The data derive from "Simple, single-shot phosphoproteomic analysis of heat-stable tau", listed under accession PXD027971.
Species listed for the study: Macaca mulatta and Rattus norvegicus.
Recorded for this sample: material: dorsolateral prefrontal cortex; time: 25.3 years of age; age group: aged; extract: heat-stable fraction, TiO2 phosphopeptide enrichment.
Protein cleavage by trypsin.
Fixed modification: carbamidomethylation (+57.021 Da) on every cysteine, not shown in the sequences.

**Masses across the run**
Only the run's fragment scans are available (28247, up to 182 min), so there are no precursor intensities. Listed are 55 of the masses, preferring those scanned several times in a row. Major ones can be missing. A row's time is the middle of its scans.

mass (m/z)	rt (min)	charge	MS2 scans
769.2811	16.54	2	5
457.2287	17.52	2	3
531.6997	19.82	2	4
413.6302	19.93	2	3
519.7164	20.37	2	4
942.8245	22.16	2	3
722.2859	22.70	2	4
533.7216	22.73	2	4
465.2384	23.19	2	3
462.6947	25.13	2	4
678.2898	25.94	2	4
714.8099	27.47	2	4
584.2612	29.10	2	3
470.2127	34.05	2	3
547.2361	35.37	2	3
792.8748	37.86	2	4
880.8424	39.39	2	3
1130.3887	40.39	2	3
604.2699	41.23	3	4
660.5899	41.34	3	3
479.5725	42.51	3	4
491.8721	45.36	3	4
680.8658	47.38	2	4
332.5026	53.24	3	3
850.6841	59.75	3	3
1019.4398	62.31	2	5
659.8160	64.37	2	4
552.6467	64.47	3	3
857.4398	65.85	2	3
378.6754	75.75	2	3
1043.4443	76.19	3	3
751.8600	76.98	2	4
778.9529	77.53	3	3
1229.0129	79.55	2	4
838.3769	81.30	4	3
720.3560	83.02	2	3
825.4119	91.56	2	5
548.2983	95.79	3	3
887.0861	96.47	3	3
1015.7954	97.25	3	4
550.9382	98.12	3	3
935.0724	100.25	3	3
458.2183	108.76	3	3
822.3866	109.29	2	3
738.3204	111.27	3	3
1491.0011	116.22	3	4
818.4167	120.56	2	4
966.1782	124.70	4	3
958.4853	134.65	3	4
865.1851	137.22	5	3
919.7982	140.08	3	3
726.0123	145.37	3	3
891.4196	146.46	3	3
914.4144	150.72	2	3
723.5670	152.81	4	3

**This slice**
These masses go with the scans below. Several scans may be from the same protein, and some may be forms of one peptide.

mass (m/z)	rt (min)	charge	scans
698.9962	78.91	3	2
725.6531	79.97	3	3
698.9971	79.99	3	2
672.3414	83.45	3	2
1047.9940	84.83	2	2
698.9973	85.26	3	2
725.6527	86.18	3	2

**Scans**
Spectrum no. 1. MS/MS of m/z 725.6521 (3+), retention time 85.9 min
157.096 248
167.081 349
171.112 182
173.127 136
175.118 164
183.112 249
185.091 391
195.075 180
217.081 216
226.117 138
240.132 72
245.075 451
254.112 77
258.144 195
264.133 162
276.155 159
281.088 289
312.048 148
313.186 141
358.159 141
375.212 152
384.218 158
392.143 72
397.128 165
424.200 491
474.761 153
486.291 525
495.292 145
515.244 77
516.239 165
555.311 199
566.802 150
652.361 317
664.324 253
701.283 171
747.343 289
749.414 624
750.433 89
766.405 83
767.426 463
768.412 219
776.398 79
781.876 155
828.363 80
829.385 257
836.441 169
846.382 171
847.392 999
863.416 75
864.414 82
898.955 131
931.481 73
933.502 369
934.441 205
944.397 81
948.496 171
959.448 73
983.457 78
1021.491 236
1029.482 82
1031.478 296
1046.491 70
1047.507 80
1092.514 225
Fragment annotation: 276.155 = y2, 486.291 = y4, 847.392 = y7, 424.200 = y7^2+, 1031.478 = y9, 516.239 = y9^2+, 281.088 = b2, 258.144 = y2-H2O, 555.311 = y5-H3PO4, 652.361 = y6-H3PO4, 749.414 = y7-H3PO4, 829.385 = y7-H2O, 375.212 = y7-H3PO4^2+, 836.441 = y8-H3PO4, 933.502 = y9-H3PO4, 183.112 = b2-H3PO4, 495.292 = b5-H3PO4, 766.405 = b8-H3PO4, 846.382 = b8-H2O, 959.448 = b9-H2O, 1046.491 = b10-H3PO4, 664.324 = b13-H3PO4^2+, 157.096 = PS-CO internal, 167.081 = PS-H2O internal, 185.091 = PS internal, 313.186 = PSK internal, 701.283 = PPS(ph)PLE internal
Shortlist:
#1 LS(ph)PSKSPSLS(ph)PSPPS(ph)PLEK	low, 60%
#2 LS(ph)PSKS(ph)PSLSPSPPS(ph)PLEK	very low, 20%
#3 LS(ph)PSKSPS(ph)LSPSPPS(ph)PLEK	very low, 10%
Source protein: Microtubule-associated protein 1B (EGK_16567, G7MU92)

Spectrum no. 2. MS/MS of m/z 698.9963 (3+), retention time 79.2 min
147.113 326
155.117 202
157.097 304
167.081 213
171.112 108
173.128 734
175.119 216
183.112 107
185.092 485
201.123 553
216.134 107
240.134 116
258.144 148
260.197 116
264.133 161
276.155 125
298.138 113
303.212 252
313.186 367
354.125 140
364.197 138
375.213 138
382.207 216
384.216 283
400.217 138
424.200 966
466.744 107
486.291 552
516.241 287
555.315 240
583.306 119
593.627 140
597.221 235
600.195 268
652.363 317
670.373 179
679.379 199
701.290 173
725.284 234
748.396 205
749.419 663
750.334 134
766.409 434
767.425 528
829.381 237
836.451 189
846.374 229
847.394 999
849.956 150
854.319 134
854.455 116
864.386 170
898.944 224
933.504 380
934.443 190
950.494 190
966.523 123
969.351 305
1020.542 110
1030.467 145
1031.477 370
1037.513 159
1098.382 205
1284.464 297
Fragment annotation: 147.113 = y1, 276.155 = y2, 486.291 = y4, 750.334 = y6, 847.394 = y7, 424.200 = y7^2+, 1031.477 = y9, 516.241 = y9^2+, 201.123 = b2, 864.386 = b8, 258.144 = y2-H2O, 555.315 = y5-H3PO4, 652.363 = y6-H3PO4, 749.419 = y7-H3PO4, 829.381 = y7-H2O, 375.213 = y7-H3PO4^2+, 836.451 = y8-H3PO4, 933.504 = y9-H3PO4, 1020.542 = y10-H3PO4, 898.944 = y17-H3PO4^2+, 183.112 = b2-H2O, 679.379 = b7-H3PO4, 766.409 = b8-H3PO4, 846.374 = b8-H2O, 966.523 = b10-H3PO4, 173.128 = a2, 157.097 = SP-CO internal, 167.081 = SP-H2O internal, 185.092 = SP internal, 216.134 = SK internal, 313.186 = PSK internal, 400.217 = SPSK internal, 701.290 = PPS(ph)PLE internal
Shortlist:
#1 LSPSKS(ph)PSLSPSPPS(ph)PLEK	moderate, 70%
#2 LSPSKSPS(ph)LSPSPPS(ph)PLEK	very low, 15%
#3 LSPS(ph)KSPSLSPSPPS(ph)PLEK	very low, 10%
Source protein: Microtubule-associated protein 1B (EGK_16567, G7MU92)

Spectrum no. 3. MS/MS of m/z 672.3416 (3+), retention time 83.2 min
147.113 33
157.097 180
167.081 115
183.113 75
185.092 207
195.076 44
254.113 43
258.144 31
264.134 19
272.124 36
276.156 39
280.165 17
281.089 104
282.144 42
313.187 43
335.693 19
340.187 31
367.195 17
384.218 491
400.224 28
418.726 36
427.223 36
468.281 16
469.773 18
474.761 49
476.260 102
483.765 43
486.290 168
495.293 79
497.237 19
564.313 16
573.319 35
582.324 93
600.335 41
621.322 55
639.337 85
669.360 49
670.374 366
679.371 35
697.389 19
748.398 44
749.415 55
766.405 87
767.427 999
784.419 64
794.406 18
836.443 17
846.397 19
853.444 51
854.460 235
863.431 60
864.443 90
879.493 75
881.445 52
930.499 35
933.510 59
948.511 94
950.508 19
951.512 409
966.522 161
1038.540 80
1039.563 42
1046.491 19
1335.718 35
Fragment annotation: 147.113 = y1, 276.156 = y2, 486.290 = y4, 573.319 = y5, 670.374 = y6, 335.693 = y6^2+, 767.427 = y7, 384.218 = y7^2+, 854.460 = y8, 951.512 = y9, 476.260 = y9^2+, 1038.540 = y10, 1335.718 = y13, 281.089 = b2, 258.144 = y2-H2O, 468.281 = y4-H2O, 749.415 = y7-H2O, 836.443 = y8-H2O, 418.726 = y8-H2O^2+, 933.510 = y9-H2O, 183.113 = b2-H3PO4, 280.165 = b3-H3PO4, 367.195 = b4-H3PO4, 495.293 = b5-H3PO4, 582.324 = b6-H3PO4, 679.371 = b7-H3PO4, 340.187 = b7-H3PO4^2+, 766.405 = b8-H3PO4, 879.493 = b9-H3PO4, 966.522 = b10-H3PO4, 1046.491 = b10-H2O, 483.765 = b10-H3PO4^2+, 157.097 = PS-CO internal, 167.081 = PS-H2O internal, 185.092 = PS internal, 254.113 = SPS-H2O internal, 264.134 = PSP-H2O internal, 272.124 = SPS internal, 282.144 = PSP internal, 313.187 = PSK internal, 621.322 = PPSPLE internal
Shortlist:
#1 LS(ph)PSKSPSLSPSPPSPLEK	high, 95%
Source protein: Microtubule-associated protein 1B (EGK_16567, G7MU92)

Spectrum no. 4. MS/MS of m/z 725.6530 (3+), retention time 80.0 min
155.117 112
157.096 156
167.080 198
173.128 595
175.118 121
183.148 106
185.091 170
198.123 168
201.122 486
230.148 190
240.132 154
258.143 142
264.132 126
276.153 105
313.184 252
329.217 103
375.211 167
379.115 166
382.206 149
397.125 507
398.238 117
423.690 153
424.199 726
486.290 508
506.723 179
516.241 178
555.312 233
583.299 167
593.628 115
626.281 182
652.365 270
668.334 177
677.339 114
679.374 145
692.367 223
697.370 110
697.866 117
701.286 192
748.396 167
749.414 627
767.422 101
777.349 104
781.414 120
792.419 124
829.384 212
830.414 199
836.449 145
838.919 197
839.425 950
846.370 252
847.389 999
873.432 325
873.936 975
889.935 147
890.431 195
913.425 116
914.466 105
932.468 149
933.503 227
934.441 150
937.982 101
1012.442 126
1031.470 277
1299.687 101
Fragment annotation: 276.153 = y2, 486.290 = y4, 847.389 = y7, 424.199 = y7^2+, 1031.470 = y9, 516.241 = y9^2+, 201.122 = b2, 777.349 = b7, 258.143 = y2-H2O, 555.312 = y5-H3PO4, 652.365 = y6-H3PO4, 749.414 = y7-H3PO4, 829.384 = y7-H2O, 375.211 = y7-H3PO4^2+, 836.449 = y8-H3PO4, 933.503 = y9-H3PO4, 679.374 = b7-H3PO4, 846.370 = b8-H3PO4, 423.690 = b8-H3PO4^2+, 173.128 = a2, 157.096 = SP-CO internal, 167.080 = SP-H2O internal, 185.091 = SP internal, 313.184 = PSK internal, 701.286 = PPS(ph)PLE internal
Shortlist:
#1 LSPSKS(ph)PS(ph)LSPSPPS(ph)PLEK	low, 55%
#2 LSPS(ph)KSPS(ph)LSPSPPS(ph)PLEK	very low, 15%
#3 LSPSKS(ph)PSLS(ph)PSPPS(ph)PLEK	very low, 10%
Source protein: Microtubule-associated protein 1B (EGK_16567, G7MU92)

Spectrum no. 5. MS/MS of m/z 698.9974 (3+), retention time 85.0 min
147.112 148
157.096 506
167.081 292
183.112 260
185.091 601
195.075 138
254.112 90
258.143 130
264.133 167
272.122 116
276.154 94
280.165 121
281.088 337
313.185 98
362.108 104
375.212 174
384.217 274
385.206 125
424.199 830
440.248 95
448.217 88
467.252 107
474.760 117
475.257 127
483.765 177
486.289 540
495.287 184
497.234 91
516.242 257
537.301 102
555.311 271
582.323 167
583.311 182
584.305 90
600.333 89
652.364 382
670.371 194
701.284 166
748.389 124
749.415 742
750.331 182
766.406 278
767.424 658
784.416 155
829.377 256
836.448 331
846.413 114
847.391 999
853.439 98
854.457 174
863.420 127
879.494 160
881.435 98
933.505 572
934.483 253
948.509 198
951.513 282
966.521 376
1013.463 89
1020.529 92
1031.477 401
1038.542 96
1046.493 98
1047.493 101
Against scan 3, the neutral mass is about 79.97 Da heavier. Recurring here: that scan's b2, y1, y2 and y4. Moved by the same mass, divided by the ion's charge: scan 3's y7 to 847.391, y7^2+ to 424.199, y9 to 1031.477, y9^2+ to 516.242.
Fragment annotation: 147.112 = y1, 276.154 = y2, 486.289 = y4, 847.391 = y7, 424.199 = y7^2+, 1031.477 = y9, 516.242 = y9^2+, 281.088 = b2, 258.143 = y2-H2O, 555.311 = y5-H3PO4, 652.364 = y6-H3PO4, 749.415 = y7-H3PO4, 829.377 = y7-H2O, 375.212 = y7-H3PO4^2+, 836.448 = y8-H3PO4, 933.505 = y9-H3PO4, 1013.463 = y9-H2O, 467.252 = y9-H3PO4^2+, 1020.529 = y10-H3PO4, 183.112 = b2-H3PO4, 280.165 = b3-H3PO4, 495.287 = b5-H3PO4, 582.323 = b6-H3PO4, 766.406 = b8-H3PO4, 879.494 = b9-H3PO4, 440.248 = b9-H3PO4^2+, 966.521 = b10-H3PO4, 1046.493 = b10-H2O, 483.765 = b10-H3PO4^2+, 157.096 = PS-CO internal, 167.081 = PS-H2O internal, 185.091 = PS internal, 254.112 = SPS-H2O internal, 272.122 = SPS internal, 313.185 = PSK internal, 362.108 = PPS(ph) internal, 385.206 = SPSL internal, 701.284 = PPS(ph)PLE internal, 1047.493 = b10-H2O M+1
Shortlist:
#1 LS(ph)PSKSPSLSPSPPS(ph)PLEK	low, 60%
#2 LSPSKSPS(ph)LSPSPPS(ph)PLEK	very low, 25%
#3 LSPSKSPSLS(ph)PSPPS(ph)PLEK	very low, 10%
#4 LSPSKS(ph)PSLSPSPPS(ph)PLEK	very low, 5%
Source protein: Microtubule-associated protein 1B (EGK_16567, G7MU92)

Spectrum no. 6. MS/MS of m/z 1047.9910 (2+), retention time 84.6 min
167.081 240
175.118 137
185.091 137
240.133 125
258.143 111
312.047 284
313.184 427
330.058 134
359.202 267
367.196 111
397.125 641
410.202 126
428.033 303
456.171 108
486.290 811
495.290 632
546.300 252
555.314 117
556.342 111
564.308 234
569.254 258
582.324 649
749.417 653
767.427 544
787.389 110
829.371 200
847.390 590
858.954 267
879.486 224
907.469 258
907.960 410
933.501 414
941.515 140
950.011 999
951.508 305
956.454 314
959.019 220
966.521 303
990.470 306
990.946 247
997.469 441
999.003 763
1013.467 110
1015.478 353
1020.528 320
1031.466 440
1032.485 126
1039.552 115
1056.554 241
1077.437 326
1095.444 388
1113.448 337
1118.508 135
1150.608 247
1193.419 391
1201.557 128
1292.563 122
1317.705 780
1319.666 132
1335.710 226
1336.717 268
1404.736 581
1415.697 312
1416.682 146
Relative to scan 3, the neutral mass is about 79.96 Da heavier. The peaks in common include scan 3's y4. Shifted by that mass: scan 3's y7 to 847.390, y9 to 1031.466, y10 to 1118.508, y13 to 1415.697.
Fragment annotation: 486.290 = y4, 847.390 = y7, 1031.466 = y9, 1118.508 = y10, 1415.697 = y13, 907.960 = y17^2+, 258.143 = y2-H2O, 555.314 = y5-H3PO4, 749.417 = y7-H3PO4, 829.371 = y7-H2O, 933.501 = y9-H3PO4, 1013.467 = y9-H2O, 1020.528 = y10-H3PO4, 1317.705 = y13-H3PO4, 1404.736 = y14-H3PO4, 858.954 = y17-H3PO4^2+, 367.196 = b4-H3PO4, 495.290 = b5-H3PO4, 582.324 = b6-H3PO4, 879.486 = b9-H3PO4, 966.521 = b10-H3PO4, 1150.608 = b12-H3PO4, 999.003 = precursor-H3PO4^2+, 167.081 = PS-H2O internal, 185.091 = PS internal, 313.184 = PSK internal
Shortlist:
#1 LS(ph)PSKSPSLSPSPPS(ph)PLEK	high, 95%
Source protein: Microtubule-associated protein 1B (EGK_16567, G7MU92)

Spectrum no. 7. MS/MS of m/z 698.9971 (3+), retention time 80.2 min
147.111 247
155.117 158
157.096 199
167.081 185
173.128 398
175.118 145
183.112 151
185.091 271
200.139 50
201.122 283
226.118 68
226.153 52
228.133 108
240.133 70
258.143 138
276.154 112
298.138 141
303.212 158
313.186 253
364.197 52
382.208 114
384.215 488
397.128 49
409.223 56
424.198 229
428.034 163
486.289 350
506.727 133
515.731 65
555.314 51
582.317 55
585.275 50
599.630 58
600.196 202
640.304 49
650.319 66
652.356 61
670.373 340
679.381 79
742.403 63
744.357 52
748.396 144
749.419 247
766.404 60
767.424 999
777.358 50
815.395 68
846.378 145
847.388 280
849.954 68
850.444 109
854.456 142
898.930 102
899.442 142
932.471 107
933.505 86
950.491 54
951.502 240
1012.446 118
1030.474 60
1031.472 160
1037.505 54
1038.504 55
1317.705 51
Against scan 3, this peptide measures about 79.97 Da heavier. Shared peaks include scan 3's y1, y2, y4, y6, y7, y7^2+, y8 and y9.
Fragment annotation: 147.111 = y1, 276.154 = y2, 486.289 = y4, 670.373 = y6, 767.424 = y7, 384.215 = y7^2+, 854.456 = y8, 951.502 = y9, 201.122 = b2, 258.143 = y2-H2O, 555.314 = y5-H2O, 652.356 = y6-H2O, 749.419 = y7-H2O, 933.505 = y9-H2O, 1317.705 = y13-H3PO4, 183.112 = b2-H2O, 582.317 = b6-H3PO4, 766.404 = b8-H3PO4, 846.378 = b8-H2O, 173.128 = a2, 157.096 = SP-CO internal, 167.081 = SP-H2O internal, 185.091 = SP internal, 313.186 = PSK internal
Shortlist:
#1 LSPSKS(ph)PSLS(ph)PSPPSPLEK	moderate, 75%
#2 LSPS(ph)KSPSLS(ph)PSPPSPLEK	very low, 10%
#3 LS(ph)PSKSPSLS(ph)PSPPSPLEK	very low, 5%
Source protein: Microtubule-associated protein 1B (EGK_16567, G7MU92)

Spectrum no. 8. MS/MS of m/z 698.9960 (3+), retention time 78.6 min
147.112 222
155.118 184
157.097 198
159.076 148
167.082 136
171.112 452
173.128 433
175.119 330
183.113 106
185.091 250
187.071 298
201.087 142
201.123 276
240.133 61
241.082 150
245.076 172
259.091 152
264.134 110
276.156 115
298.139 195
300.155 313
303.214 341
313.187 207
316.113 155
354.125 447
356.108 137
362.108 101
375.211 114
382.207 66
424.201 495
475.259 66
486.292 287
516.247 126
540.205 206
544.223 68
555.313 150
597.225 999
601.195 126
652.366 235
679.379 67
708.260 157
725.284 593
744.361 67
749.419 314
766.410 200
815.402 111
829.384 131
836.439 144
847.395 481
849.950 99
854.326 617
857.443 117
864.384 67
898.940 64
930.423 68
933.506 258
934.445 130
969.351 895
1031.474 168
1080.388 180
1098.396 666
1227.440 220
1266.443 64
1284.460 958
The same neutral mass as scan 6, in a different charge state, but 6 min earlier. A modification may sit on another residue here, which would move the fragments between the two sites. Shared peaks include that scan's y4, y7 and y9.
Fragment annotation: 147.112 = y1, 276.156 = y2, 486.292 = y4, 847.395 = y7, 424.201 = y7^2+, 1031.474 = y9, 516.247 = y9^2+, 201.123 = b2, 864.384 = b8, 555.313 = y5-H3PO4, 652.366 = y6-H3PO4, 749.419 = y7-H3PO4, 829.384 = y7-H2O, 375.211 = y7-H3PO4^2+, 933.506 = y9-H3PO4, 898.940 = y17-H3PO4^2+, 183.113 = b2-H2O, 679.379 = b7-H3PO4, 766.410 = b8-H3PO4, 173.128 = a2, 313.187 = PSK internal, 362.108 = PPS(ph) internal
Shortlist:
#1 LSPSKS(ph)PSLSPSPPS(ph)PLEK	low, 60%
#2 LSPSKSPS(ph)LSPSPPS(ph)PLEK	very low, 20%
#3 LSPS(ph)KSPSLSPSPPS(ph)PLEK	very low, 10%
Source protein: Microtubule-associated protein 1B (EGK_16567, G7MU92)

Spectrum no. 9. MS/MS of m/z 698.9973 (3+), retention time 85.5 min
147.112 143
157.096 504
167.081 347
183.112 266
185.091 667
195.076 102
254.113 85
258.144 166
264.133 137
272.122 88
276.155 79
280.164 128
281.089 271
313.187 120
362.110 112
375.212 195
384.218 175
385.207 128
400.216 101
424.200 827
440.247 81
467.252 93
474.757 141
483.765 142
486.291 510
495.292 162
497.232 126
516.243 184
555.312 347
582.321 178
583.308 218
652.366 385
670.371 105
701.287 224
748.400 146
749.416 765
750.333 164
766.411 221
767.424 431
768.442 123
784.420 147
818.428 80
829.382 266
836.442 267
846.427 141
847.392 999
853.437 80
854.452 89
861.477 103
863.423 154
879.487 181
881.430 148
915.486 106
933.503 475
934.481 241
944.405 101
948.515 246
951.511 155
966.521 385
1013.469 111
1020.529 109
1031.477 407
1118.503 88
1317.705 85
The same neutral mass as scan 6, at another charge. Shared peaks include that scan's y4, y7, y9 and y10.
Fragment annotation: 147.112 = y1, 276.155 = y2, 486.291 = y4, 847.392 = y7, 424.200 = y7^2+, 1031.477 = y9, 516.243 = y9^2+, 1118.503 = y10, 281.089 = b2, 258.144 = y2-H2O, 555.312 = y5-H3PO4, 652.366 = y6-H3PO4, 749.416 = y7-H3PO4, 829.382 = y7-H2O, 375.212 = y7-H3PO4^2+, 836.442 = y8-H3PO4, 933.503 = y9-H3PO4, 1013.469 = y9-H2O, 467.252 = y9-H3PO4^2+, 1020.529 = y10-H3PO4, 1317.705 = y13-H3PO4, 183.112 = b2-H3PO4, 280.164 = b3-H3PO4, 495.292 = b5-H3PO4, 582.321 = b6-H3PO4, 766.411 = b8-H3PO4, 879.487 = b9-H3PO4, 440.247 = b9-H3PO4^2+, 966.521 = b10-H3PO4, 483.765 = b10-H3PO4^2+, 157.096 = PS-CO internal, 167.081 = PS-H2O internal, 185.091 = PS internal, 254.113 = SPS-H2O internal, 272.122 = SPS internal, 313.187 = PSK internal, 362.110 = PPS(ph) internal, 385.207 = SPSL internal, 400.216 = PSKS internal, 701.287 = PPS(ph)PLE internal
Shortlist:
#1 LS(ph)PSKSPSLSPSPPS(ph)PLEK	high, 90%
#2 LSPSKS(ph)PSLSPSPPS(ph)PLEK	very low, 5%
Source protein: Microtubule-associated protein 1B (EGK_16567, G7MU92)

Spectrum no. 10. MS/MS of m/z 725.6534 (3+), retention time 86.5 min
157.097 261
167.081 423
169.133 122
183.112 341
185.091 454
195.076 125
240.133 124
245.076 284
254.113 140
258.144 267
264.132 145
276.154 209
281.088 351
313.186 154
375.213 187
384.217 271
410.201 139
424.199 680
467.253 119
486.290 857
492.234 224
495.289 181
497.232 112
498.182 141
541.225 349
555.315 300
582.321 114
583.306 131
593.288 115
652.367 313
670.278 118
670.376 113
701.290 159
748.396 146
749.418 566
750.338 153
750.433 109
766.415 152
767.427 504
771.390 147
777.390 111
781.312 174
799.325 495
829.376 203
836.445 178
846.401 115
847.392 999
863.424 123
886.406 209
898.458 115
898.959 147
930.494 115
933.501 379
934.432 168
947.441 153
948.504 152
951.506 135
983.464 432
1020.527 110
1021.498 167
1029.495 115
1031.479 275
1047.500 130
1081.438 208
Fragment annotation: 276.154 = y2, 486.290 = y4, 750.338 = y6, 847.392 = y7, 424.199 = y7^2+, 934.432 = y8, 1031.479 = y9, 281.088 = b2, 258.144 = y2-H2O, 555.315 = y5-H3PO4, 652.367 = y6-H3PO4, 749.418 = y7-H3PO4, 829.376 = y7-H2O, 375.213 = y7-H3PO4^2+, 836.445 = y8-H3PO4, 933.501 = y9-H3PO4, 467.253 = y9-H3PO4^2+, 1020.527 = y10-H3PO4, 183.112 = b2-H3PO4, 495.289 = b5-H3PO4, 582.321 = b6-H3PO4, 157.097 = PS-CO internal, 167.081 = PS-H2O internal, 185.091 = PS internal, 313.186 = PSK internal, 701.290 = PPS(ph)PLE internal
Shortlist:
#1 LS(ph)PSKSPS(ph)LSPSPPS(ph)PLEK	low, 45%
#2 LS(ph)PSKSPSLS(ph)PSPPS(ph)PLEK	low, 40%
Source protein: Microtubule-associated protein 1B (EGK_16567, G7MU92)

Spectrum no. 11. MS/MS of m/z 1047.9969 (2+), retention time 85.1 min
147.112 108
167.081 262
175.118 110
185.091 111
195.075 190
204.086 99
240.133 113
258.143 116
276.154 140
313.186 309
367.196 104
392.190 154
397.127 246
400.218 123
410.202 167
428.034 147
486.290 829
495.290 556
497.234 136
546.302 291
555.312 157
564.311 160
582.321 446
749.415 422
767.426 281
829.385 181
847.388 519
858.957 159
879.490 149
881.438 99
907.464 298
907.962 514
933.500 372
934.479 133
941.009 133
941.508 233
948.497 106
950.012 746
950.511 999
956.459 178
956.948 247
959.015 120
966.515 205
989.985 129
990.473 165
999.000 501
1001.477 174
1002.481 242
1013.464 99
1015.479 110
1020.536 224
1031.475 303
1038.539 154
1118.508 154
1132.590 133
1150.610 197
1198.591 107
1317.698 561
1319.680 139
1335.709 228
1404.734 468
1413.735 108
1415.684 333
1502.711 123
The same neutral mass as scan 9, at another charge and at about the same time. The peaks in common include that scan's y1, y2, y4, y7, y9 and y10.
Fragment annotation: 147.112 = y1, 276.154 = y2, 486.290 = y4, 847.388 = y7, 1031.475 = y9, 1118.508 = y10, 1415.684 = y13, 1502.711 = y14, 258.143 = y2-H2O, 555.312 = y5-H3PO4, 749.415 = y7-H3PO4, 829.385 = y7-H2O, 933.500 = y9-H3PO4, 1013.464 = y9-H2O, 1020.536 = y10-H3PO4, 1317.698 = y13-H3PO4, 1404.734 = y14-H3PO4, 858.957 = y17-H3PO4^2+, 367.196 = b4-H3PO4, 495.290 = b5-H3PO4, 582.321 = b6-H3PO4, 879.490 = b9-H3PO4, 966.515 = b10-H3PO4, 1150.610 = b12-H3PO4, 999.000 = precursor-H3PO4^2+, 167.081 = PS-H2O internal, 185.091 = PS internal, 313.186 = PSK internal, 400.218 = PSKS internal
Shortlist:
#1 LS(ph)PSKSPSLSPSPPS(ph)PLEK	very high, 98%
Source protein: Microtubule-associated protein 1B (EGK_16567, G7MU92)

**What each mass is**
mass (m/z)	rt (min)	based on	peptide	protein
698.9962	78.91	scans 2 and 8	LSPSKS(ph)PSLSPSPPS(ph)PLEK (site uncertain)	Microtubule-associated protein 1B (G7MU92)
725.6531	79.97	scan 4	LSPSKS(ph)PS(ph)LSPSPPS(ph)PLEK (site uncertain)	Microtubule-associated protein 1B (G7MU92)
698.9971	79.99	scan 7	LSPSKS(ph)PSLS(ph)PSPPSPLEK (site uncertain)	Microtubule-associated protein 1B (G7MU92)
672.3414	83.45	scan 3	LS(ph)PSKSPSLSPSPPSPLEK	Microtubule-associated protein 1B (G7MU92)
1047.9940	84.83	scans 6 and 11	LS(ph)PSKSPSLSPSPPS(ph)PLEK	Microtubule-associated protein 1B (G7MU92)
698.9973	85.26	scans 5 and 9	LS(ph)PSKSPSLSPSPPS(ph)PLEK (site uncertain)	Microtubule-associated protein 1B (G7MU92)
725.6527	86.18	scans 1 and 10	LS(ph)PSKSPSLS(ph)PSPPS(ph)PLEK (site uncertain)	Microtubule-associated protein 1B (G7MU92)